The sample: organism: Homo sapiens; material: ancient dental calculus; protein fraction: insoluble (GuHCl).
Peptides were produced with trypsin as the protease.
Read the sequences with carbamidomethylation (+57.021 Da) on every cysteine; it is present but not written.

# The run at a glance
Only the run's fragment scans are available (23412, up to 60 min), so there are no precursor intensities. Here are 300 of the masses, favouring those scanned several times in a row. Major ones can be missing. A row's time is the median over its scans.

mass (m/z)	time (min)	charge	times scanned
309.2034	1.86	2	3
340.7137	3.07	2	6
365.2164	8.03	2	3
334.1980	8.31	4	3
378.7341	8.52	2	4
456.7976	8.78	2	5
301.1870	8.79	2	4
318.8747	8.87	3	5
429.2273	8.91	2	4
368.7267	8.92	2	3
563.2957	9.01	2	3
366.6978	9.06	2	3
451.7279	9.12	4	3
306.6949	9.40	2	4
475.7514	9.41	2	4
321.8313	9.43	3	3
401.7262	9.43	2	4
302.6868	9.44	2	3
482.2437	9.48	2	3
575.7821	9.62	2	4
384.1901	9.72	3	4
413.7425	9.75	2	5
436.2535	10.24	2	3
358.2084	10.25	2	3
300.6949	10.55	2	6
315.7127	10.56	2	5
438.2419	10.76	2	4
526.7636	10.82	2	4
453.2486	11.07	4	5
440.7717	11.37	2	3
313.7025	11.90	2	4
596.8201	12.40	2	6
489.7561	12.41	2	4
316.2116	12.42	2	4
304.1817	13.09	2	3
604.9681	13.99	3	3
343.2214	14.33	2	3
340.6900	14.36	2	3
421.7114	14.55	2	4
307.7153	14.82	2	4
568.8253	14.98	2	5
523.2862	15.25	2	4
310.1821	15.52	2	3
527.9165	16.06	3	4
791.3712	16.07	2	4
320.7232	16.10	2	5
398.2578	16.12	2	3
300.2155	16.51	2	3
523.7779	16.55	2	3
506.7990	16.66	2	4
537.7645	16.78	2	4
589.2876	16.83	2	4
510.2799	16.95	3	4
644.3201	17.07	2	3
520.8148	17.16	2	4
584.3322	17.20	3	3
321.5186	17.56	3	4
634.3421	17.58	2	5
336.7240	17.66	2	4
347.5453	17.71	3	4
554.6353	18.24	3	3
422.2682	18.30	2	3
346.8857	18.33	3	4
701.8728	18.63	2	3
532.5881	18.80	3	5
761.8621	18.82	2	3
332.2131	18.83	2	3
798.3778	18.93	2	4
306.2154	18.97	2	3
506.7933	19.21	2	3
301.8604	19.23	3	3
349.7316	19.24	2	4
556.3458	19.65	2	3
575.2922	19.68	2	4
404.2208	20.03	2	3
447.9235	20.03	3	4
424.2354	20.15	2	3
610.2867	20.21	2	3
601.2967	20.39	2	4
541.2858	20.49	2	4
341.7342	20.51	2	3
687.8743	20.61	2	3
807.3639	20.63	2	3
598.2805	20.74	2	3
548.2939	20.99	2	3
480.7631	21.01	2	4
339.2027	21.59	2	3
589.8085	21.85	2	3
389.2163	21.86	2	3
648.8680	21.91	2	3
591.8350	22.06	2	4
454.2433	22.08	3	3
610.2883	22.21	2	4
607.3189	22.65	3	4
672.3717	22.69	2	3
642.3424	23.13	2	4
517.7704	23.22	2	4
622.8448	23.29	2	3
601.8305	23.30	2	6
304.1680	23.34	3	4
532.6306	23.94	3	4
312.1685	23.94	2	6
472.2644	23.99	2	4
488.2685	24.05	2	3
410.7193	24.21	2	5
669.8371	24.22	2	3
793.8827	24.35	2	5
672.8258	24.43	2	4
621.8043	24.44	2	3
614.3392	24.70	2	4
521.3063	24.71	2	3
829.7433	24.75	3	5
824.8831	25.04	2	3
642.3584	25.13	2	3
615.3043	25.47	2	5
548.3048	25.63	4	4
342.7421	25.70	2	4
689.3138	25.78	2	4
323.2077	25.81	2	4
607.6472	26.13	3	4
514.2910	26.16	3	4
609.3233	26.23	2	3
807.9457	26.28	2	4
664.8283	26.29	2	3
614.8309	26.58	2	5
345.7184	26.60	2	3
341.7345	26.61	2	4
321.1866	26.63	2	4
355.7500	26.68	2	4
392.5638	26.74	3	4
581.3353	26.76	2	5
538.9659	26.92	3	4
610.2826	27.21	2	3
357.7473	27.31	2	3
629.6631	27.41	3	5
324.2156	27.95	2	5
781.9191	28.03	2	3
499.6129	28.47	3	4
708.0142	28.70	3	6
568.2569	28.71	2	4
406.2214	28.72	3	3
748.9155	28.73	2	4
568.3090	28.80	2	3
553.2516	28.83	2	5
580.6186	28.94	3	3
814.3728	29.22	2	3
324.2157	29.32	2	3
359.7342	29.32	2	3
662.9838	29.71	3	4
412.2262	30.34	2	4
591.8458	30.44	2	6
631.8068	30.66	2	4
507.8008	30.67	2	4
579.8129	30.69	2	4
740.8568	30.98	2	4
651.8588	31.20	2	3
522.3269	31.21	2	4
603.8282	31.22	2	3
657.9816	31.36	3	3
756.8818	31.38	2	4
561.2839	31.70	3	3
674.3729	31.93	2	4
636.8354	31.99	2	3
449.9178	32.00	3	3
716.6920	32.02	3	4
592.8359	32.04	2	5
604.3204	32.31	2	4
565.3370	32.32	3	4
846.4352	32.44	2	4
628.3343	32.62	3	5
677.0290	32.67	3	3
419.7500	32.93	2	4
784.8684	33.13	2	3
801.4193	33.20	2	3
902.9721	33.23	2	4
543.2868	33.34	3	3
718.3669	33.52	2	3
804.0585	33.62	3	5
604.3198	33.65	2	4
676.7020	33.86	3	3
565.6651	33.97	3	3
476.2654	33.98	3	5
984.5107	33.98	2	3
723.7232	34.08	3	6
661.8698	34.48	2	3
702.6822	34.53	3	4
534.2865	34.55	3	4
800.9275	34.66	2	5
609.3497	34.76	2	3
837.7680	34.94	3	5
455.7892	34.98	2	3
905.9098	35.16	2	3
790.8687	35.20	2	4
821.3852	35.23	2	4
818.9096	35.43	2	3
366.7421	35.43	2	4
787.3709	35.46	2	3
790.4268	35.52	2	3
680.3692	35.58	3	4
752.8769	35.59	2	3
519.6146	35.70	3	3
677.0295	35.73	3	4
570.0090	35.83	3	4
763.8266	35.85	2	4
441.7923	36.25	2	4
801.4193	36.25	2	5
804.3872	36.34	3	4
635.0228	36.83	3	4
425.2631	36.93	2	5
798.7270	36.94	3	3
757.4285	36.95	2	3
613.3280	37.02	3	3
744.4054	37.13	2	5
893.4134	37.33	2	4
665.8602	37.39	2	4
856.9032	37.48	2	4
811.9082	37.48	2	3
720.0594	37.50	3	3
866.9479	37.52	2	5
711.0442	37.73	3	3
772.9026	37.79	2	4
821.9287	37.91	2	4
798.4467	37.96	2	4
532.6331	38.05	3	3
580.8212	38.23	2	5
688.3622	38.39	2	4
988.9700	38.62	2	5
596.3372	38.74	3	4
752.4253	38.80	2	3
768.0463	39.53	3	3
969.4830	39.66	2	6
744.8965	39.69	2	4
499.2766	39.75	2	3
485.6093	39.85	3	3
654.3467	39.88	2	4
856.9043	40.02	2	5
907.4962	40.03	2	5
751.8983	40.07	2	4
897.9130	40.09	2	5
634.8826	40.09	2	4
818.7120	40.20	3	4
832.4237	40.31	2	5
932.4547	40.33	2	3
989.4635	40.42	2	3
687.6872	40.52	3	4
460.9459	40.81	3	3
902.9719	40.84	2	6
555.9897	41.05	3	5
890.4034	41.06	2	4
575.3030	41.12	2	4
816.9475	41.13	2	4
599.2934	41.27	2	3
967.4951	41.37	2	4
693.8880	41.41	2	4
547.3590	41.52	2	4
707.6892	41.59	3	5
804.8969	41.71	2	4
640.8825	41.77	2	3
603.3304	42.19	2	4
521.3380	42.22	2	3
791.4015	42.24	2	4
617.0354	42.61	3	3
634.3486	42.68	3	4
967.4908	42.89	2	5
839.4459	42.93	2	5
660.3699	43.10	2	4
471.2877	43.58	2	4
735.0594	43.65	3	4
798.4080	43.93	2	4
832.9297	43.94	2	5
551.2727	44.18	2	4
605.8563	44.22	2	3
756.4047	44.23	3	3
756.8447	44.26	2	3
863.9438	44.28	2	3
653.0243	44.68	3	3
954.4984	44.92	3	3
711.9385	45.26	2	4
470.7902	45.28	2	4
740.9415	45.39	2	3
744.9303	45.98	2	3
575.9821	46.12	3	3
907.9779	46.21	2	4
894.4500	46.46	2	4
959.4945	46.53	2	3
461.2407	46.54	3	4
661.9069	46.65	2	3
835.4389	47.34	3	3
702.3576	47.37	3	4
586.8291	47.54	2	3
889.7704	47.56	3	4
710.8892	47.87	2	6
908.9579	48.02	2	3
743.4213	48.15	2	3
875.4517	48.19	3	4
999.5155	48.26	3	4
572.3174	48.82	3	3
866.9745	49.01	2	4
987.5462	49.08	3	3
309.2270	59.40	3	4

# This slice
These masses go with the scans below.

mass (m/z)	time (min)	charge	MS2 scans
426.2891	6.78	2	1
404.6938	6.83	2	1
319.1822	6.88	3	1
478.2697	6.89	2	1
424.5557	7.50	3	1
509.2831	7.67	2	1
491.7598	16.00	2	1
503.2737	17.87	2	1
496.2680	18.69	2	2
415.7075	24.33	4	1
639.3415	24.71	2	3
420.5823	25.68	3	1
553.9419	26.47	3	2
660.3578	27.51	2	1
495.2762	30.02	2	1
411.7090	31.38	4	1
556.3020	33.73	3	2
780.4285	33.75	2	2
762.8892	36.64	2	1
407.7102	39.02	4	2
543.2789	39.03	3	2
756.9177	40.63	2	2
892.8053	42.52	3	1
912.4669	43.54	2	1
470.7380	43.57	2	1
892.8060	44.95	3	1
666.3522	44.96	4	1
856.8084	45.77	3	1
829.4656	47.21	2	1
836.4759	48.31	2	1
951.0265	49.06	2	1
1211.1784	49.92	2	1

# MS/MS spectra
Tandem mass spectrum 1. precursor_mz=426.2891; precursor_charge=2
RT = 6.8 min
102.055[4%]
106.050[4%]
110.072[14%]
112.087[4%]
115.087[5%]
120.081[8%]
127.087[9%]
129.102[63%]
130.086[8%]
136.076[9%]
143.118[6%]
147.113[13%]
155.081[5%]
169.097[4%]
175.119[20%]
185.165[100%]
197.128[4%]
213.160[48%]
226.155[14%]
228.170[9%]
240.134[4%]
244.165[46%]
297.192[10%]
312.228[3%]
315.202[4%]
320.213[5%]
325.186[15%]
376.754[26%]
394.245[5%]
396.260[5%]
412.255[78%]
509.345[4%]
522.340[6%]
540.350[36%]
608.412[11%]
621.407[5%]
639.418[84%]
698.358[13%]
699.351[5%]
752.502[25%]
First choice: VLVKPAPK
Reliability: near certain, 99%
Ion assignments: {"185.165": "a2", "639.418": "y6", "412.255": "y4", "129.102": "y1-18", "213.160": "b2", "244.165": "y2", "540.350": "y5", "376.754": "y7(2+)", "752.502": "y7", "226.155": "y2-18", "147.113": "y1", "608.412": "b6", "297.192": "y3-18", "228.170": "int(VK)", "130.086": "y1-17", "394.245": "y4-18", "396.260": "int(VKPA)", "320.213": "y6(2+)", "315.202": "y3", "169.097": "int(PA)", "312.228": "b3"}

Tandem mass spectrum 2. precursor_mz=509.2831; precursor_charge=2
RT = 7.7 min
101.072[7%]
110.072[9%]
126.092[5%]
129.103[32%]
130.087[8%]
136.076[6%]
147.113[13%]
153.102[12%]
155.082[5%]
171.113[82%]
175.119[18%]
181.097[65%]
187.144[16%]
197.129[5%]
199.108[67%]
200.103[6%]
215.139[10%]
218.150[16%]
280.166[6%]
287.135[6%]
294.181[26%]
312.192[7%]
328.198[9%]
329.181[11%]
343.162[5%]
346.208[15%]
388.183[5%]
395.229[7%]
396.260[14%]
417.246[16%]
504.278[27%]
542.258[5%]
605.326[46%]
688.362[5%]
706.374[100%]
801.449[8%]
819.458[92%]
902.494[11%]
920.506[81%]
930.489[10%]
First choice: PTLTTSAQAK
Reliability: near certain, 99%
Ion assignments: {"706.374": "y7", "819.458": "y8", "171.113": "a2", "920.506": "y9", "199.108": "b2", "181.097": "b2-18", "605.326": "y6", "129.103": "y1-18", "504.278": "y5", "294.181": "b3-18", "187.144": "int(TL-28)", "417.246": "y4", "218.150": "y2", "346.208": "y3", "147.113": "y1", "329.181": "y3-17", "902.494": "y9-18", "215.139": "int(TL)", "328.198": "y3-18", "801.449": "y8-18", "130.087": "y1-17", "101.072": "immonium Q", "395.229": "b4-18", "312.192": "b3", "287.135": "int(SAQ)", "200.103": "int(AQ)", "688.362": "y7-18", "197.129": "int(TL-18)", "388.183": "int(TSAQ)"}

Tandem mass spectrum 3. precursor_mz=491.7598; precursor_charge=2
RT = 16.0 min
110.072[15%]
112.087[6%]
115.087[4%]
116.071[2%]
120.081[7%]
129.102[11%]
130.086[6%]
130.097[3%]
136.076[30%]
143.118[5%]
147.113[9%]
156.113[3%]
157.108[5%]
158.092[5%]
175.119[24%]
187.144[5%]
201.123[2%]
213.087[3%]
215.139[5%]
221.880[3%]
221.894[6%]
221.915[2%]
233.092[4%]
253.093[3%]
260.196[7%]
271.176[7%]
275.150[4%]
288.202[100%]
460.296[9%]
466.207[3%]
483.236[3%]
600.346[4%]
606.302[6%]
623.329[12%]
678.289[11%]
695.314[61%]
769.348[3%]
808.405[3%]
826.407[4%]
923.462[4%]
First choice: RYYPDLR
Reliability: very likely, 95%
Ion assignments: {"288.202": "y2", "695.314": "b5", "136.076": "immonium Y", "175.119": "y1", "678.289": "b5-17", "271.176": "y2-17", "112.087": "immonium R-17", "158.092": "y1-17", "157.108": "y1-18", "826.407": "y6", "466.207": "b3-17", "483.236": "b3", "213.087": "int(PD)", "808.405": "b6"}

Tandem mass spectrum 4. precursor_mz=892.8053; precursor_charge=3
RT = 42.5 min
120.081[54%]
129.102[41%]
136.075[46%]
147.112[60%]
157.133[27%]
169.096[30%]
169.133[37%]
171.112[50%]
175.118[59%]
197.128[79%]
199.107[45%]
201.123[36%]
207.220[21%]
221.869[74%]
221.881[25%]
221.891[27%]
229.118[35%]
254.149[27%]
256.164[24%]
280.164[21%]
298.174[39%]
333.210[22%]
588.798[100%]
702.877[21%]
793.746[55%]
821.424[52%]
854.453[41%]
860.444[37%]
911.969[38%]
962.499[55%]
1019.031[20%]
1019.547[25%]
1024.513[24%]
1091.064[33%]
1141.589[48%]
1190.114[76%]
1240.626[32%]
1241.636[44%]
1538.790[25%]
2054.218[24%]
First choice: VPTPTGSLTDLTFQAEK[+14.0157]EVSVESVK
Reliability: long shot, 10%
Could also be: VPTPTGSLTD[+14.0157]LTFQAEKEVSVESVK - long shot, 10%; VPTPTGSLTDLTFQAEKEVSVE[+14.0157]SVK - long shot, 5%; VPTPTGSLTDLTFQAE[+14.0157]KEVSVESVK - long shot, 5%
Localization is not certain.
Ion assignments, assuming the first: {"197.128": "b2", "1190.114": "y22(2+)", "147.112": "y1", "962.499": "y17(2+)", "793.746": "y22(3+)", "120.081": "immonium F", "171.112": "int(PT-28)", "1141.589": "y21(2+)", "199.107": "int(PT)", "129.102": "y1-18", "854.453": "b9", "298.174": "b3", "911.969": "y16(2+)", "169.133": "a2", "201.123": "int(SL)", "229.118": "int(DL)", "1091.064": "y20(2+)", "1240.626": "y23(2+)", "333.210": "y3", "280.164": "b3-18", "1019.031": "y18(2+)"}

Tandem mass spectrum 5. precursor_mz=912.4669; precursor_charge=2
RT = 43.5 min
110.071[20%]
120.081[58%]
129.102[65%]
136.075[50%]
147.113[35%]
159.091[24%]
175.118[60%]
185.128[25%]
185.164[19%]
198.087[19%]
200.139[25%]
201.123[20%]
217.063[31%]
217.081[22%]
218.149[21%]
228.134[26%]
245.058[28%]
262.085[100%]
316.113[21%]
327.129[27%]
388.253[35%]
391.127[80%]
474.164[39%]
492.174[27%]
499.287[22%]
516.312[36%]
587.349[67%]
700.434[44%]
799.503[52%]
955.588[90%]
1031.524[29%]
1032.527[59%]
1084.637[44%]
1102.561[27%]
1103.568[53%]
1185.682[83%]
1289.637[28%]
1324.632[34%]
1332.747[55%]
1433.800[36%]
First choice: MNETYTEGVVLAQGLAK
Reliability: near certain, 99%
Ion assignments: {"955.588": "y10", "1185.682": "y12", "587.349": "y6", "129.102": "y1-18", "799.503": "y8", "136.075": "immonium Y", "700.434": "y7", "1084.637": "y11", "516.312": "y5", "147.113": "y1", "388.253": "y4", "200.139": "y2-18", "499.287": "y5-17", "218.149": "y2", "201.123": "y2-17"}

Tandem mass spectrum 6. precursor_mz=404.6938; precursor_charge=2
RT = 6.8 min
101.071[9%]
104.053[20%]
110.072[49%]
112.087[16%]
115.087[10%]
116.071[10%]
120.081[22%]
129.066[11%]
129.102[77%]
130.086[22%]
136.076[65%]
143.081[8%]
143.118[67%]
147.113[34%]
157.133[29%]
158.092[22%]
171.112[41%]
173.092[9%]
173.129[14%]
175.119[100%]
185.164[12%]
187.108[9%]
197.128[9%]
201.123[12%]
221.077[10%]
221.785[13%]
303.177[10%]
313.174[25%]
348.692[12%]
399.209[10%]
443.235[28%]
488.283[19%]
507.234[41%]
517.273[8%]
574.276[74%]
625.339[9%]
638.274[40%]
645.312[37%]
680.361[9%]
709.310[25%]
First choice: VAMGM[+15.9949]GAR
Reliability: near certain, 99%
Ion assignments: {"175.119": "y1", "574.276": "y6-64", "143.118": "a2", "507.234": "y5", "171.112": "b2", "638.274": "y6", "645.312": "y7-64", "443.235": "y5-64", "709.310": "y7", "158.092": "y1-17", "104.053": "immonium M", "112.087": "immonium R-17", "303.177": "y3"}

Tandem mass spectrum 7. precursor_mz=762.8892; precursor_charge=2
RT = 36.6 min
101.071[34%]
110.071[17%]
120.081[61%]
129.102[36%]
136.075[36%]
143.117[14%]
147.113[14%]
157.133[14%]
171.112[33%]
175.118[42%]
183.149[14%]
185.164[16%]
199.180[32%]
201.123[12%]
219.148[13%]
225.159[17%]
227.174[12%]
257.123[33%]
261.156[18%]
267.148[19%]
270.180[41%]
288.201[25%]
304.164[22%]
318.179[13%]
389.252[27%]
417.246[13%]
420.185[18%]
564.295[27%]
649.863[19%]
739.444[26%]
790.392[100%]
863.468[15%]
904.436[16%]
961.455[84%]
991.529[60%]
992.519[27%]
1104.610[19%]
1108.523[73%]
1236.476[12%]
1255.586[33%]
First choice: IGVFFGNPETTTGGK
Reliability: near certain, 99%
Ion assignments: {"790.392": "y8", "961.455": "y10", "1108.523": "y11", "120.081": "immonium F", "270.180": "b3", "129.102": "y1-18", "171.112": "b2", "1255.586": "y12", "564.295": "y6", "389.252": "a4", "304.164": "int(GVF)", "261.156": "y3", "904.436": "y9", "143.117": "a2", "147.113": "y1", "417.246": "b4"}
Likely co-fragmented peptide: GAQYIGAGYGIANIR, charge 2, m/z 762.40; its peaks: y1 175.118, b3 257.123, y2 288.201, b4 420.185, y8 863.468, y10 991.529, y11 1104.610

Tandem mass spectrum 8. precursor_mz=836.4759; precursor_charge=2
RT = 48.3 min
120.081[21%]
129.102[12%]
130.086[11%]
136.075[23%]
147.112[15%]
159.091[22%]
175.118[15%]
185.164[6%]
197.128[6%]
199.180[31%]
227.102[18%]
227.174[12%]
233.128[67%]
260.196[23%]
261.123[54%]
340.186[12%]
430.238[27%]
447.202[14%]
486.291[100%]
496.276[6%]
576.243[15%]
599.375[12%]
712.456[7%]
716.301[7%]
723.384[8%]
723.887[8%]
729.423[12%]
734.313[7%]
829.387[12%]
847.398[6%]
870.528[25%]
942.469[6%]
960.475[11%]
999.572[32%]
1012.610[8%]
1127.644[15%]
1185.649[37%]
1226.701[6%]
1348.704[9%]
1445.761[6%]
First choice: no confident match

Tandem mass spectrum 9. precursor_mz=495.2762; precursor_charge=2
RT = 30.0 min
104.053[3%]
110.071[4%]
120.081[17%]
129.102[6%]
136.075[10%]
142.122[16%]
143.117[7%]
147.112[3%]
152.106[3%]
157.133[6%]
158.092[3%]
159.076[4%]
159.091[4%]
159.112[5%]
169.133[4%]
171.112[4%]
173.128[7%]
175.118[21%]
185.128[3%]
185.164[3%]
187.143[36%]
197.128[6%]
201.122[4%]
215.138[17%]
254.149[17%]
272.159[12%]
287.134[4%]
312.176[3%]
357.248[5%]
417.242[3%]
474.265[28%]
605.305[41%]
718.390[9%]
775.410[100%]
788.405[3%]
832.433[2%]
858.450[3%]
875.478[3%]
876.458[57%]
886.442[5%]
First choice: ITGLMGIER
Reliability: near certain, 99%
Ion assignments: {"775.410": "y7", "876.458": "y8", "605.305": "y5", "187.143": "a2", "474.265": "y4", "175.118": "y1", "215.138": "b2", "254.149": "b3-18", "272.159": "b3", "718.390": "y6", "143.117": "int(GL-28)", "197.128": "b2-18", "287.134": "y2-17", "159.076": "int(TG)", "171.112": "int(GL)", "104.053": "immonium M", "158.092": "y1-17", "417.242": "y3", "858.450": "y8-18"}

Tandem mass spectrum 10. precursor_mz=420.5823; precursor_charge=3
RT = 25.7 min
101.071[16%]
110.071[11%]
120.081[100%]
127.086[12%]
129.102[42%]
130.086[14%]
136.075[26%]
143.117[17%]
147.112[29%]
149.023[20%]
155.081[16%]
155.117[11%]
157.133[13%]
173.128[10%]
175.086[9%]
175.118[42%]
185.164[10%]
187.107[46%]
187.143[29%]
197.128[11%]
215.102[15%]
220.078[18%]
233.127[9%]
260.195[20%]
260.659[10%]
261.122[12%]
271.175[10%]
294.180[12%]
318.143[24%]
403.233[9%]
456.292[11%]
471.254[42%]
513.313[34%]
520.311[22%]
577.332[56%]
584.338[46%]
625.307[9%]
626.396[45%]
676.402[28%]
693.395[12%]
First choice: KAAEALVGPYLK
Reliability: near certain, 98%
Ion assignments: {"577.332": "y5", "584.338": "b6", "471.254": "b5", "129.102": "y1-18", "147.112": "y1", "676.402": "y6", "136.075": "immonium Y", "318.143": "int(GPY)", "520.311": "y4", "260.195": "y2", "130.086": "y1-17", "127.086": "b3-18(2+)", "271.175": "b3", "260.659": "y4(2+)"}

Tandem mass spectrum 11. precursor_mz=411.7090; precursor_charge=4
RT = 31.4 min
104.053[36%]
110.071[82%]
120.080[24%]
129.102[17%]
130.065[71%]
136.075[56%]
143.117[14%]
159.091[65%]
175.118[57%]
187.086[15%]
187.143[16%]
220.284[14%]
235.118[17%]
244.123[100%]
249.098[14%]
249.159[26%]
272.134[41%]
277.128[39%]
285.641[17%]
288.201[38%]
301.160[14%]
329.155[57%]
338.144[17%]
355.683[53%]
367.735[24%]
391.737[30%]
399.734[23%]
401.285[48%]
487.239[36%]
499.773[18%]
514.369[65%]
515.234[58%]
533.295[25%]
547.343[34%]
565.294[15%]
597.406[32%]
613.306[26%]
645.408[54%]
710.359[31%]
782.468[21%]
First choice: RDGWM[+15.9949]AEHMLILR
Reliability: very likely, 95%
Ion assignments: {"110.071": "immonium H", "159.091": "immonium W", "514.369": "y4", "515.234": "b4", "175.118": "y1", "329.155": "b3", "645.408": "y5", "401.285": "y3", "272.134": "b2", "288.201": "y2", "487.239": "a4", "104.053": "immonium M", "391.737": "y6(2+)", "533.295": "y9-64(2+)", "782.468": "y6", "338.144": "int(AEH)", "565.294": "y9(2+)", "301.160": "a3"}

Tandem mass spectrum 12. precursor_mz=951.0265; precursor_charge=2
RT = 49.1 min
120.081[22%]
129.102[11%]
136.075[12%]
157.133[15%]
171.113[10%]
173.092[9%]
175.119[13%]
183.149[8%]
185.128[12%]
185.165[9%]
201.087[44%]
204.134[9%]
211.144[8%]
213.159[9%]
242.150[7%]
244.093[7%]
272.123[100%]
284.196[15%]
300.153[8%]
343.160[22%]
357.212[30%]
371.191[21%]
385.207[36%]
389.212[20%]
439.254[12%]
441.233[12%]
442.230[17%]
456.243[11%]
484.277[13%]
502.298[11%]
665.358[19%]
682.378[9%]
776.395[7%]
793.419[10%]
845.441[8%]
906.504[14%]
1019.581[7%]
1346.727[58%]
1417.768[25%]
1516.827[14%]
First choice: AEAIVAPTELLQYLGQGK
Reliability: near certain, 99%
Ion assignments: {"272.123": "b3", "1346.727": "y12", "201.087": "b2", "385.207": "b4", "357.212": "a4", "1417.768": "y13", "389.212": "y4", "665.358": "y6", "284.196": "int(AIV)", "157.133": "int(AI-28)", "906.504": "y8", "1516.827": "y14", "484.277": "b5", "136.075": "immonium Y", "441.233": "int(PTEL)", "185.128": "int(AI)", "129.102": "y1-18", "502.298": "y5", "171.113": "int(VA)", "793.419": "y7", "682.378": "int(PTELLQ)", "213.159": "int(IV)", "204.134": "y2", "185.165": "int(IV-28)", "173.092": "a2", "1019.581": "y9", "776.395": "y7-17", "242.150": "int(LQ)"}

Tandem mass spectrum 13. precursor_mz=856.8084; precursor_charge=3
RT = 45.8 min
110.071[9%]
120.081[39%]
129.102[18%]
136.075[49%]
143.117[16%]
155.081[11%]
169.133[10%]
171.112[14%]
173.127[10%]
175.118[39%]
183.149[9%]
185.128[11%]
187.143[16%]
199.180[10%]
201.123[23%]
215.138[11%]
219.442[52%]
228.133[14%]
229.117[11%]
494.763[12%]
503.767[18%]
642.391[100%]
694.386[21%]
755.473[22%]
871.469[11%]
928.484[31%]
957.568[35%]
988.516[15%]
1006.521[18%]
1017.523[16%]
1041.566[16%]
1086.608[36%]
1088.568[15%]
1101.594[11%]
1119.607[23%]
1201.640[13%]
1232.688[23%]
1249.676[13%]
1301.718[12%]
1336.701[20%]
First choice: SLAAHLTPNTLISYETTLPVGTLR
Reliability: very likely, 90%
Ion assignments: {"642.391": "y6", "136.075": "immonium Y", "175.118": "y1", "1086.608": "y10", "957.568": "y9", "201.123": "b2", "1232.688": "b12", "1119.607": "b11", "755.473": "y7", "694.386": "b7", "1336.701": "y12", "1006.521": "b10", "503.767": "b10(2+)", "187.143": "int(LT-28)", "988.516": "b10-18", "1249.676": "y11", "494.763": "b10-18(2+)", "1301.718": "b13-18", "1101.594": "b11-18", "215.138": "int(LT)", "185.128": "int(LA)", "173.127": "a2", "110.071": "immonium H"}

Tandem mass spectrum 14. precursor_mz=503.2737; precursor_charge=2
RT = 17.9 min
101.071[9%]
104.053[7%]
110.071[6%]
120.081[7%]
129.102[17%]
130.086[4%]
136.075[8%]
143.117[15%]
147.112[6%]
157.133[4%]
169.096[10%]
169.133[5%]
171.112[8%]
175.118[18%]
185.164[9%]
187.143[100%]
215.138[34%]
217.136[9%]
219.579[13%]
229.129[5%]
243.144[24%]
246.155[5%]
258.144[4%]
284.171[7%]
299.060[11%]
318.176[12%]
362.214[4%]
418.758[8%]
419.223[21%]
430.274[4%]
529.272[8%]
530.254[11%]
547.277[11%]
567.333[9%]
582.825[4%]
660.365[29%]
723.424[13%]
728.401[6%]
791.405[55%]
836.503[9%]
First choice: TLMLQTGGGK
Reliability: near certain, 99%
Ion assignments: {"187.143": "a2", "791.405": "y8", "215.138": "b2", "660.365": "y7", "243.144": "y3-18", "419.223": "y5", "129.102": "y1-18", "318.176": "y4", "530.254": "y6-17", "547.277": "y6", "101.071": "immonium Q", "529.272": "y6-18", "104.053": "immonium M", "147.112": "y1", "130.086": "y1-17"}

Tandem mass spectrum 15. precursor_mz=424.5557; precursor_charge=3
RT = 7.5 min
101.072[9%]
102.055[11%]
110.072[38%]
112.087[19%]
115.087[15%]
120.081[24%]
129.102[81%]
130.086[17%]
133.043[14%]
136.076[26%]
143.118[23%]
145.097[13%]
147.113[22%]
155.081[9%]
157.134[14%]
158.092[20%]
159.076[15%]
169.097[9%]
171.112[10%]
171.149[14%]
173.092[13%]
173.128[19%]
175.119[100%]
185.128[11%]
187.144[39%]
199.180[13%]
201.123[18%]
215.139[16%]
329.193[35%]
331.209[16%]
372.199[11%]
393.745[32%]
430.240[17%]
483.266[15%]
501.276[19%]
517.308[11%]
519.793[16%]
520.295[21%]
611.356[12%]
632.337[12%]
First choice: KPGSIGACATPGR
Reliability: very likely, 90%
Ion assignments: {"175.119": "y1", "329.193": "y3", "158.092": "y1-17", "112.087": "immonium R-17", "501.276": "y5", "430.240": "y4", "483.266": "y5-18", "133.043": "immonium C(cam)", "611.356": "b7"}

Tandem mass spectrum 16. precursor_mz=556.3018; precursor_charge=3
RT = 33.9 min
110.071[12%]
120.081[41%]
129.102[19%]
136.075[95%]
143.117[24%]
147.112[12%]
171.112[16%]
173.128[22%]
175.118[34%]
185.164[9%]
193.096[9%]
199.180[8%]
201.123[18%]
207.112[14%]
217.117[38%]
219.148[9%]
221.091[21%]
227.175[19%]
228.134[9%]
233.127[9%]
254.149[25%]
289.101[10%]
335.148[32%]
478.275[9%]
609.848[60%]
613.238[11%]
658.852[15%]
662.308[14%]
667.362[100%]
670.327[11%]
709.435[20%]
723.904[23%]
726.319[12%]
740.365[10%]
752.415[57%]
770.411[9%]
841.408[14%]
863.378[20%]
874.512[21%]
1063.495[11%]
First choice: VLAHGDFTPDQVLVR
Reliability: toss-up, 50%
Ion assignments: {"120.081": "immonium F", "175.118": "y1", "841.408": "b8", "110.071": "immonium H", "740.365": "b7", "185.164": "a2", "478.275": "b5"}

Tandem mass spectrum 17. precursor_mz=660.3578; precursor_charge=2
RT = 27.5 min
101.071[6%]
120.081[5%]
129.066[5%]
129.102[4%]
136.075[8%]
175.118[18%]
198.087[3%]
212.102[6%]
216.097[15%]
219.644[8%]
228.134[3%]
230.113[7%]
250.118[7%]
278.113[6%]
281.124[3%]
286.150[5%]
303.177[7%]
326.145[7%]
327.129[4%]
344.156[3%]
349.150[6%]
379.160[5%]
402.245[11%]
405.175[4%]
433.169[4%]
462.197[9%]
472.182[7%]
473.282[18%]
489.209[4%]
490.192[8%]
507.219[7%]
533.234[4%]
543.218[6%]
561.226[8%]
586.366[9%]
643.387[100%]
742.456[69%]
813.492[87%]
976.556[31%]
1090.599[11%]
First choice: GATNYAVGLAVQR
Reliability: near certain, 99%
Ion assignments: {"643.387": "y6", "813.492": "y8", "742.456": "y7", "976.556": "y9", "175.118": "y1", "473.282": "y4", "216.097": "int(TN)", "402.245": "y3", "1090.599": "y10", "586.366": "y5", "490.192": "b5-17", "136.075": "immonium Y", "561.226": "b6-17", "303.177": "y2", "507.219": "b5", "326.145": "b4-18", "250.118": "int(NY-28)", "230.113": "b3", "101.071": "a2", "349.150": "int(NYA)", "278.113": "int(NY)", "212.102": "b3-18", "286.150": "y2-17", "129.066": "b2", "379.160": "int(TNY)", "489.209": "b5-18", "327.129": "b4-17", "228.134": "int(VQ)", "198.087": "int(TN-18)", "344.156": "b4"}

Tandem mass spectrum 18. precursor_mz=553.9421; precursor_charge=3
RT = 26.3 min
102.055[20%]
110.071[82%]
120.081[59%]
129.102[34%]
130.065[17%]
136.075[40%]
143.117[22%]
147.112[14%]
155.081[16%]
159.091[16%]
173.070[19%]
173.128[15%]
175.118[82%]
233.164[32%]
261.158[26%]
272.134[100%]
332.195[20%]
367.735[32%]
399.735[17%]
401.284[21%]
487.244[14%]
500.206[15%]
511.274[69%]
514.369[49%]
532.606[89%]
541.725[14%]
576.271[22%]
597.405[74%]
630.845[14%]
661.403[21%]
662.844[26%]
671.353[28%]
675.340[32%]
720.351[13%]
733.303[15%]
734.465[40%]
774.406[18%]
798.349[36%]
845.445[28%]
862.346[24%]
Against scan 11, this peptide measures about 16.00 Da heavier. Shared peaks include that scan's b2, y1, y3 and y4. Shifted by that mass, divided by the ion's charge: scan 11's y5 to 661.403, y6(2+) to 399.735.
First choice: RDGWM[+15.9949]AEHM[+15.9949]LILR
Reliability: near certain, 99%
Ion assignments: {"272.134": "b2", "532.606": "precursor-64(3+)", "110.071": "immonium H", "175.118": "y1", "597.405": "y5-64", "514.369": "y4", "734.465": "y6-64", "798.349": "b7-64", "367.735": "y6-64(2+)", "862.346": "b7", "661.403": "y5", "401.284": "y3", "102.055": "immonium E", "399.735": "y6(2+)", "159.091": "immonium W", "500.206": "b8(2+)", "733.303": "b6"}

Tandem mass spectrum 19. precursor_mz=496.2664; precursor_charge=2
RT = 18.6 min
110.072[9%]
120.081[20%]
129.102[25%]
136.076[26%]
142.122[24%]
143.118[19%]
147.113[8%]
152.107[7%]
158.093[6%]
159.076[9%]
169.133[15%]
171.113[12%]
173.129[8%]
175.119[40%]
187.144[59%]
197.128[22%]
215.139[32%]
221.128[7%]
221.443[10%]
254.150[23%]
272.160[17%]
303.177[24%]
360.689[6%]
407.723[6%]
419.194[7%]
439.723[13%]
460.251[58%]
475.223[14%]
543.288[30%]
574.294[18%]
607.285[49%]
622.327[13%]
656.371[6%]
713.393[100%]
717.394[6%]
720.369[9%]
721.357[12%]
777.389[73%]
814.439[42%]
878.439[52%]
First choice: ITGLM[+15.9949]GVER
Reliability: near certain, 99%
Ion assignments: {"713.393": "y7-64", "777.389": "y7", "187.144": "a2", "460.251": "y4", "878.439": "y8", "607.285": "y5", "814.439": "y8-64", "175.119": "y1", "215.139": "b2", "543.288": "y5-64", "254.150": "b3-18", "197.128": "b2-18", "143.118": "int(GL-28)", "272.160": "b3", "439.723": "y8(2+)", "171.113": "int(GL)", "720.369": "y6", "159.076": "int(TG)", "419.194": "int(TGLM[+15.9949])", "360.689": "y6(2+)", "158.093": "y1-17", "656.371": "y6-64", "407.723": "y8-64(2+)"}

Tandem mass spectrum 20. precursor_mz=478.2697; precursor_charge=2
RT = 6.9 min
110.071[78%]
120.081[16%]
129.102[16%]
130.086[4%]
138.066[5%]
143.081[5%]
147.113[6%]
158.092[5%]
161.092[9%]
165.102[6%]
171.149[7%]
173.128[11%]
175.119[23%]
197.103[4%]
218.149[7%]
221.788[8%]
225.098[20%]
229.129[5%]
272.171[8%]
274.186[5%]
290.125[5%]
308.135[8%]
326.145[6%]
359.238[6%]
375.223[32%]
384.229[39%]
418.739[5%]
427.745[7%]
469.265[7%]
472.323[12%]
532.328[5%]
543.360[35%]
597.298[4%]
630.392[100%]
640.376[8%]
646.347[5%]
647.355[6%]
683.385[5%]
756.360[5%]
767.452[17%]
First choice: TSHSAIIAR
Reliability: near certain, 99%
Ion assignments: {"630.392": "y6", "110.071": "immonium H", "384.229": "y7(2+)", "543.360": "y5", "375.223": "y7-18(2+)", "175.119": "y1", "225.098": "int(SH)", "767.452": "y7", "472.323": "y4", "161.092": "a2", "308.135": "b3-18", "469.265": "precursor-18(2+)", "427.745": "y8(2+)", "326.145": "b3", "359.238": "y3", "418.739": "y8-18(2+)", "158.092": "y1-17", "229.129": "y2-17", "197.103": "int(SH-28)", "597.298": "b6"}

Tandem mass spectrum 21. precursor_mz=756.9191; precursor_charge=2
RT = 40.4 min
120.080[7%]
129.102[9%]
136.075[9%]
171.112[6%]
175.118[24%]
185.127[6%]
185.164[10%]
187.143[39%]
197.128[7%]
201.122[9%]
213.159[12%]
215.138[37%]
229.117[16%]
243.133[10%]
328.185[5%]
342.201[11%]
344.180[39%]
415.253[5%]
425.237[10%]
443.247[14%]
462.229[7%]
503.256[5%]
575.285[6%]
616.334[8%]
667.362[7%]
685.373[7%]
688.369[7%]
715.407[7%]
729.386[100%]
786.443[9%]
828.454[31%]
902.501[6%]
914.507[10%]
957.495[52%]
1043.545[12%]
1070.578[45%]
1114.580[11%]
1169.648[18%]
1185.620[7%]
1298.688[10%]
First choice: TLEVLEVPAVGTER
Reliability: near certain, 99%
Ion assignments: {"729.386": "y7", "957.495": "y9", "1070.578": "y10", "187.143": "a2", "344.180": "b3", "215.138": "b2", "828.454": "y8", "175.118": "y1", "1169.648": "y11", "229.117": "int(EV)", "443.247": "b4", "213.159": "int(VL)", "342.201": "int(LEV)", "243.133": "int(LE)", "425.237": "b4-18", "1298.688": "y12", "185.164": "int(VL-28)", "201.122": "int(EV-28)", "667.362": "b6-18", "197.128": "b2-18", "685.373": "b6", "462.229": "y4", "171.112": "int(AV)", "415.253": "a4"}

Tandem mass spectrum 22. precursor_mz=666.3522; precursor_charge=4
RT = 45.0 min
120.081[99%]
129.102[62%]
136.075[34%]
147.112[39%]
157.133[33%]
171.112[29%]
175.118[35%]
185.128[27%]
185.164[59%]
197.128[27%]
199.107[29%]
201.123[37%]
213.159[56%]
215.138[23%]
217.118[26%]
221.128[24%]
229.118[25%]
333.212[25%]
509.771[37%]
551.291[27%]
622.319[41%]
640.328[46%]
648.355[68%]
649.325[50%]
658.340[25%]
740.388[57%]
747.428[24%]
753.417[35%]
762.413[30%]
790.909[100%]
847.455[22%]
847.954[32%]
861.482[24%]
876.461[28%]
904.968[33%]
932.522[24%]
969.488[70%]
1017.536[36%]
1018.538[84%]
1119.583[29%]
First choice: VPTPTGSLTDLTFQAEKEVSVESVK
Reliability: near certain, 98%
Ion assignments: {"790.909": "y14(2+)", "120.081": "immonium F", "969.488": "b10", "648.355": "y6", "129.102": "y1-18", "740.388": "y13(2+)", "640.328": "b7", "622.319": "b7-18", "147.112": "y1", "201.123": "int(SL)", "753.417": "b8", "904.968": "y16(2+)", "847.954": "y15(2+) 13C", "171.112": "int(PT-28)", "199.107": "int(PT)", "876.461": "y8", "197.128": "b2", "229.118": "int(DL)", "658.340": "y12-17(2+)", "333.212": "y3", "747.428": "y7", "215.138": "int(LT)", "847.455": "y15(2+)"}

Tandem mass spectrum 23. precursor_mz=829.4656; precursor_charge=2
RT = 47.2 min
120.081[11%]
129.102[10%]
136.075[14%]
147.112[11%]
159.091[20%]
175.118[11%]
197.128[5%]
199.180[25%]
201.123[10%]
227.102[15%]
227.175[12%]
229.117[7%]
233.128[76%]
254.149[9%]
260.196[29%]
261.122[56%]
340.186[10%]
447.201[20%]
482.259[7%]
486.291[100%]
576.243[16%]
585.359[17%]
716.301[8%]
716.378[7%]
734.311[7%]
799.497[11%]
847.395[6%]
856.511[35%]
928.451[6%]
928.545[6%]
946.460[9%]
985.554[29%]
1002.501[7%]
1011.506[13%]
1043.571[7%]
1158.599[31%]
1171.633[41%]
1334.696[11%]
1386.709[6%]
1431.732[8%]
First choice: LLPYWEGTIVPEIK
Reliability: near certain, 99%
Ion assignments: {"486.291": "y4", "233.128": "int(PY-28)", "261.122": "int(PY)", "1171.633": "y10", "856.511": "y8", "985.554": "y9", "260.196": "y2", "199.180": "a2", "447.201": "int(PYW)", "159.091": "immonium W", "585.359": "y5", "576.243": "int(PYWE)", "227.102": "int(PE)", "136.075": "immonium Y", "227.175": "b2", "147.112": "y1", "1334.696": "y11", "799.497": "y7", "340.186": "int(PEI)", "129.102": "y1-18", "716.378": "y12(2+)", "734.311": "int(PYWEGT)", "197.128": "int(VP)"}

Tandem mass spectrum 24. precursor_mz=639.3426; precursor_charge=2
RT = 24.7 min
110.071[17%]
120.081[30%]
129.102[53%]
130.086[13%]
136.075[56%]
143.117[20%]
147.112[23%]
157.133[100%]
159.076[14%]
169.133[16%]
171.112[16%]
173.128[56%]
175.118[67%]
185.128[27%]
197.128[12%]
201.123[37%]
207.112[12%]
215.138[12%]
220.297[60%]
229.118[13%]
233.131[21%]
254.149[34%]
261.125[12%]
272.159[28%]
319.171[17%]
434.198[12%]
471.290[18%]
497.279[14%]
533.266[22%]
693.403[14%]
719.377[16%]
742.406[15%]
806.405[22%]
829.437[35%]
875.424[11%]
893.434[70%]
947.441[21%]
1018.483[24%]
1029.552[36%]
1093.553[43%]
First choice: AISLSSTM[+15.9949]GPGIK
Reliability: near certain, 99%
Ion assignments: {"157.133": "a2", "893.434": "y9", "129.102": "y1-18", "1093.553": "y11", "1029.552": "y11-64", "829.437": "y9-64", "254.149": "b3-18", "272.159": "b3", "185.128": "b2", "1018.483": "b11", "147.112": "y1", "806.405": "y8", "471.290": "y5", "719.377": "y7", "742.406": "y8-64", "130.086": "y1-17", "875.424": "y9-18"}

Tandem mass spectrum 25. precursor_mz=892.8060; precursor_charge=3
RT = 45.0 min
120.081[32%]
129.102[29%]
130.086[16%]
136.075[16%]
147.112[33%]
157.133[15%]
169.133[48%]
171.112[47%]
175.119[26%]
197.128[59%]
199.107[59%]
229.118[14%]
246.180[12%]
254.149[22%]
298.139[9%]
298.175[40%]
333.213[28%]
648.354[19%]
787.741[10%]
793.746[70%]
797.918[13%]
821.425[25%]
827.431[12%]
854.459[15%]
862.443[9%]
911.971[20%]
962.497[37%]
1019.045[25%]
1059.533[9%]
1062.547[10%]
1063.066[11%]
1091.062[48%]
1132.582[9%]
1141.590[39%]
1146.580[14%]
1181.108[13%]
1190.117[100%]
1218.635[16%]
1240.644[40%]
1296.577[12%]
First choice: VPTPTGSLTDLTFQAEK[+14.0157]EVSVESVK
Reliability: toss-up, 45%
Could also be: VPTPTGSLTDLTFQAEKE[+14.0157]VSVESVK - long shot, 20%; VPTPTGSLTDLTFQAE[+14.0157]KEVSVESVK - long shot, 20%
Localization is not certain.
Ion assignments, assuming the first: {"1190.117": "y22(2+)", "793.746": "y22(3+)", "197.128": "b2", "199.107": "int(PT)", "169.133": "a2", "1091.062": "y20(2+)", "171.112": "int(PT-28)", "1240.644": "y23(2+)", "298.175": "b3", "1141.590": "y21(2+)", "962.497": "y17(2+)", "147.112": "y1", "120.081": "immonium F", "129.102": "y1-18", "333.213": "y3", "1019.045": "y18(2+)", "911.971": "y16(2+)", "648.354": "y6", "130.086": "y1-17", "854.459": "b9", "229.118": "int(DL)", "1181.108": "y22-18(2+)", "797.918": "y14(2+)", "827.431": "y23(3+)", "246.180": "y2", "1062.547": "y19(2+)", "1132.582": "y21-18(2+)"}

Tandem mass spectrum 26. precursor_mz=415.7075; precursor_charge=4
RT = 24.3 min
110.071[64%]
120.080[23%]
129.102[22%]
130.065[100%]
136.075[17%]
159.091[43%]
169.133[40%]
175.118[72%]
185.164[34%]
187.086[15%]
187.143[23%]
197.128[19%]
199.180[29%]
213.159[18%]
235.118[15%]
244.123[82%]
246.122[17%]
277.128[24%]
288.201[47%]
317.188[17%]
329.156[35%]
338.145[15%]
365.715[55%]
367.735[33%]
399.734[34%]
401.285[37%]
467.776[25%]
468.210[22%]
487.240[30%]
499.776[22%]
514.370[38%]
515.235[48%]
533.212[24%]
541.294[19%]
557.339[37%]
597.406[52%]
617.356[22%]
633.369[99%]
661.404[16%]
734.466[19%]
The same neutral mass as scan 18, in a different charge state, but 2 min earlier. Recurring here: that scan's y1, y3, y4, y5 and y6(2+).
First choice: RDGWM[+15.9949]AEHM[+15.9949]LILR
Reliability: near certain, 99%
Ion assignments: {"175.118": "y1", "110.071": "immonium H", "597.406": "y5-64", "515.235": "b4", "288.201": "y2", "159.091": "immonium W", "514.370": "y4", "401.285": "y3", "329.156": "b3", "399.734": "y6(2+)", "367.735": "y6-64(2+)", "487.240": "a4", "467.776": "y8-64(2+)", "499.776": "y8(2+)", "734.466": "y6-64", "661.404": "y5", "338.145": "int(AEH)"}

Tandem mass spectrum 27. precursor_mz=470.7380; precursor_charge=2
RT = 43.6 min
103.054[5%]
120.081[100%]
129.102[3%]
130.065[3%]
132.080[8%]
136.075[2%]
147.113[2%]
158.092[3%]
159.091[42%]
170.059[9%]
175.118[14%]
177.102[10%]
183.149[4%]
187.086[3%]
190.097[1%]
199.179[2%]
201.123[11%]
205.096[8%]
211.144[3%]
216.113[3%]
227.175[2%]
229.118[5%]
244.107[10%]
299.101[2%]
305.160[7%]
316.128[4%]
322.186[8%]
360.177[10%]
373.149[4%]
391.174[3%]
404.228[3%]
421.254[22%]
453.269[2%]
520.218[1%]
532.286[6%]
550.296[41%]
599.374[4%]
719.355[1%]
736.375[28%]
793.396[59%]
First choice: FGWEVFR
Reliability: near certain, 99%
Ion assignments: {"120.081": "immonium F", "793.396": "y6", "159.091": "immonium W", "550.296": "y4", "736.375": "y5", "421.254": "y3", "175.118": "y1", "201.123": "int(EV-28)", "360.177": "y5-17(2+)", "177.102": "a2", "244.107": "int(GW)", "322.186": "y2", "205.096": "b2", "305.160": "y2-17", "532.286": "y4-18", "229.118": "int(EV)", "373.149": "int(GWE)", "316.128": "int(WE)", "187.086": "b2-18", "216.113": "int(GW-28)", "158.092": "y1-17", "391.174": "b3", "404.228": "y3-17", "719.355": "y5-17", "520.218": "b4"}

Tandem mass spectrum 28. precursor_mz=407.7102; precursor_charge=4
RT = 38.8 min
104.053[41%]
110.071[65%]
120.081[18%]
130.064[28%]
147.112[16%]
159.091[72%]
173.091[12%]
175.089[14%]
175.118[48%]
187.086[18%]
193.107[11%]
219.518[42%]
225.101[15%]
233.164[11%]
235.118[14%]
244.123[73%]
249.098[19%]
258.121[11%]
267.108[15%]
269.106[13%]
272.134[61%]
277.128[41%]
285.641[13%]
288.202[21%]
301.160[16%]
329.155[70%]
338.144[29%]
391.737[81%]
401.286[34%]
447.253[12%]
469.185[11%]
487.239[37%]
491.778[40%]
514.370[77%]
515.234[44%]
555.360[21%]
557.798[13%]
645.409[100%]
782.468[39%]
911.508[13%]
Against scan 11, the neutral mass is about 16.00 Da lighter. The peaks in common include scan 11's b4, y1, y2, y3, y4, y5, y6 and y6(2+).
First choice: RDGWMAEHMLILR
Reliability: near certain, 99%
Ion assignments: {"645.409": "y5", "391.737": "y6(2+)", "514.370": "y4", "159.091": "immonium W", "329.155": "b3", "110.071": "immonium H", "272.134": "b2", "175.118": "y1", "515.234": "b4", "104.053": "immonium M", "491.778": "y8(2+)", "782.468": "y6", "487.239": "a4", "401.286": "y3", "338.144": "int(AEH)", "288.202": "y2", "249.098": "int(EH-18)", "301.160": "a3", "267.108": "int(EH)", "269.106": "int(HM)", "911.508": "y7", "447.253": "y7-18(2+)", "258.121": "b4(2+)", "469.185": "int(MAEH)"}

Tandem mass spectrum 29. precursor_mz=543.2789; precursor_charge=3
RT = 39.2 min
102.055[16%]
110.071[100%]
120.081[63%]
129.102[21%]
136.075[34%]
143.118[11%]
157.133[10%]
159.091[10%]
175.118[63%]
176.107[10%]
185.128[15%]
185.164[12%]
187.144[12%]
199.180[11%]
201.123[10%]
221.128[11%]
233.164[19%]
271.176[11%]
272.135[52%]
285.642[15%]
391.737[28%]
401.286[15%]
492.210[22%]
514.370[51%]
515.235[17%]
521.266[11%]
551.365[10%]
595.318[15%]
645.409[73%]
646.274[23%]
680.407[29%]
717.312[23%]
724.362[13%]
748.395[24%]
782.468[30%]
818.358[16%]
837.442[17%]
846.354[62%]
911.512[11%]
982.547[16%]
Same neutral mass as scan 28, at another charge and at about the same time. The peaks in common include scan 28's b4, y1, y3, y4, y5, y6, y6(2+) and y7.
First choice: RDGWMAEHMLILR
Reliability: near certain, 99%
Ion assignments: {"110.071": "immonium H", "645.409": "y5", "175.118": "y1", "846.354": "b7", "272.135": "b2", "514.370": "y4", "782.468": "y6", "391.737": "y6(2+)", "646.274": "b5", "717.312": "b6", "492.210": "b8(2+)", "515.235": "b4", "818.358": "a7", "102.055": "immonium E", "982.547": "y8", "401.286": "y3", "911.512": "y7", "271.176": "y2-17", "159.091": "immonium W"}

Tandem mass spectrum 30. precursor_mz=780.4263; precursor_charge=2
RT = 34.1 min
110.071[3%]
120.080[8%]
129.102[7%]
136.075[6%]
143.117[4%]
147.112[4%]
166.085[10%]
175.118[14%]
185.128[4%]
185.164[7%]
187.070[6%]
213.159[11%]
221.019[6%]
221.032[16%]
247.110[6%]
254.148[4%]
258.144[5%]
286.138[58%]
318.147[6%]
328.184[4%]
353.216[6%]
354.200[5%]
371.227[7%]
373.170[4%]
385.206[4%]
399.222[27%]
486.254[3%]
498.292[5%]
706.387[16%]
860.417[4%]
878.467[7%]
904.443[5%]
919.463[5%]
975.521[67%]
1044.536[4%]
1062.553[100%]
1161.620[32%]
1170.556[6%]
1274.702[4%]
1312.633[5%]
First choice: ADVLVSPTAPVTAYR
Reliability: near certain, 99%
Ion assignments: {"1062.553": "y10", "975.521": "y9", "286.138": "b3", "1161.620": "y11", "399.222": "b4", "706.387": "y6", "175.118": "y1", "213.159": "int(VL)", "371.227": "a4", "185.164": "int(VL-28)", "878.467": "y8", "187.070": "b2", "136.075": "immonium Y", "258.144": "a3", "498.292": "b5", "385.206": "int(VSPT)", "1274.702": "y12", "1044.536": "y10-18", "328.184": "int(DVL)"}

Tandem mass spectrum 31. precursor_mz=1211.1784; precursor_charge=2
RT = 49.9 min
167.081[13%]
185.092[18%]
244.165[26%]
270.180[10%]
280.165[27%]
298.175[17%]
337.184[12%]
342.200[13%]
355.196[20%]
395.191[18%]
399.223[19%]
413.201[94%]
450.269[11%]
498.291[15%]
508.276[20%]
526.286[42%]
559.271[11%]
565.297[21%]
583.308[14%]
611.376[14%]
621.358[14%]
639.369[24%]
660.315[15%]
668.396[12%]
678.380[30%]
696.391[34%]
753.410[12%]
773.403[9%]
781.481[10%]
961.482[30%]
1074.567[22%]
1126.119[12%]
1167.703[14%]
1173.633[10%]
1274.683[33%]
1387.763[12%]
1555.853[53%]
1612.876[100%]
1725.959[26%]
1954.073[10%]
First choice: GIPSIDLLGPAITVISTLTGEEPK
Reliability: near certain, 99%
Ion assignments: {"1612.876": "y16", "413.201": "int(PSID)", "1555.853": "y15", "526.286": "int(PSIDL)", "696.391": "b7", "1274.683": "y12", "961.482": "y9", "678.380": "b7-18", "280.165": "int(IPS-18)", "1725.959": "y17", "244.165": "y2", "639.369": "int(PSIDLL)", "1074.567": "y10", "565.297": "b6-18", "355.196": "b4", "399.223": "int(DLLG)", "185.092": "int(PS)", "298.175": "int(IPS)", "660.315": "y6", "583.308": "b6", "342.200": "int(IDL)", "167.081": "int(PS-18)", "1387.763": "y13", "1126.119": "y22(2+)", "337.184": "b4-18", "668.396": "a7", "559.271": "y5", "450.269": "b5-18", "1173.633": "y11", "1954.073": "y19", "773.403": "y7"}

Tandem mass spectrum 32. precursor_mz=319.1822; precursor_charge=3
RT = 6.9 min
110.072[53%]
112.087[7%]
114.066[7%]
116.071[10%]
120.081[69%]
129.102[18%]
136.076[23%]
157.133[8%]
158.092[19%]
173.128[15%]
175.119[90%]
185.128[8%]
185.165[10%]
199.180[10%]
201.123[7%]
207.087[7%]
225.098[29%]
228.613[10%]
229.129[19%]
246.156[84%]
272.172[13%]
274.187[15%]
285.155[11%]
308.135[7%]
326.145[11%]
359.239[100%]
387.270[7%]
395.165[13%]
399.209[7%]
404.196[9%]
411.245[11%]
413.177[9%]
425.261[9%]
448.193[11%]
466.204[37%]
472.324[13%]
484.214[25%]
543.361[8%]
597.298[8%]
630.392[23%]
Same neutral mass as scan 20, at another charge and at about the same time. Recurring here: that scan's b3, b6, y1, y3, y4, y5 and y6.
First choice: TSHSAIIAR
Reliability: near certain, 99%
Ion assignments: {"359.239": "y3", "175.119": "y1", "246.156": "y2", "110.072": "immonium H", "466.204": "b5-18", "225.098": "int(SH)", "484.214": "b5", "630.392": "y6", "229.129": "y2-17", "158.092": "y1-17", "395.165": "b4-18", "472.324": "y4", "326.145": "b3", "413.177": "b4", "597.298": "b6", "157.133": "int(AI-28)", "185.128": "int(AI)", "543.361": "y5", "308.135": "b3-18", "207.087": "int(SH-18)", "112.087": "immonium R-17"}

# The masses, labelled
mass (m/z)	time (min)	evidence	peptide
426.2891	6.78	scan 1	VLVKPAPK
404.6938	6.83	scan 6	VAMGM[+15.9949]GAR
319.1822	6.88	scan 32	TSHSAIIAR
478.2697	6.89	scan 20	TSHSAIIAR
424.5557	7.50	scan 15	KPGSIGACATPGR
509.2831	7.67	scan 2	PTLTTSAQAK
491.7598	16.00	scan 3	RYYPDLR
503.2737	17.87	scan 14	TLMLQTGGGK
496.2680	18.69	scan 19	ITGLM[+15.9949]GVER
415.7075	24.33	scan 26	RDGWM[+15.9949]AEHM[+15.9949]LILR
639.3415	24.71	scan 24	AISLSSTM[+15.9949]GPGIK
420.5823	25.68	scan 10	KAAEALVGPYLK
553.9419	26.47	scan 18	RDGWM[+15.9949]AEHM[+15.9949]LILR
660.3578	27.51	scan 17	GATNYAVGLAVQR
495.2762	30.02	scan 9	ITGLMGIER
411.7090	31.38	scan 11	RDGWM[+15.9949]AEHMLILR
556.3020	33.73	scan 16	VLAHGDFTPDQVLVR (uncertain)
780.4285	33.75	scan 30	ADVLVSPTAPVTAYR
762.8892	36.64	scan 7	IGVFFGNPETTTGGK
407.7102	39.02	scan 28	RDGWMAEHMLILR
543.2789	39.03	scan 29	RDGWMAEHMLILR
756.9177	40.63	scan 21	TLEVLEVPAVGTER
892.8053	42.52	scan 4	VPTPTGSLTDLTFQAEK[+14.0157]EVSVESVK (only a guess)
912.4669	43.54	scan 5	MNETYTEGVVLAQGLAK
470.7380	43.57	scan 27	FGWEVFR
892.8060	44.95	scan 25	VPTPTGSLTDLTFQAEK[+14.0157]EVSVESVK (site uncertain)
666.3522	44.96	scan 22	VPTPTGSLTDLTFQAEKEVSVESVK
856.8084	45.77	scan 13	SLAAHLTPNTLISYETTLPVGTLR
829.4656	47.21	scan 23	LLPYWEGTIVPEIK
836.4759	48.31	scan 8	no label
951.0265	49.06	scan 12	AEAIVAPTELLQYLGQGK
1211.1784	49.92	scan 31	GIPSIDLLGPAITVISTLTGEEPK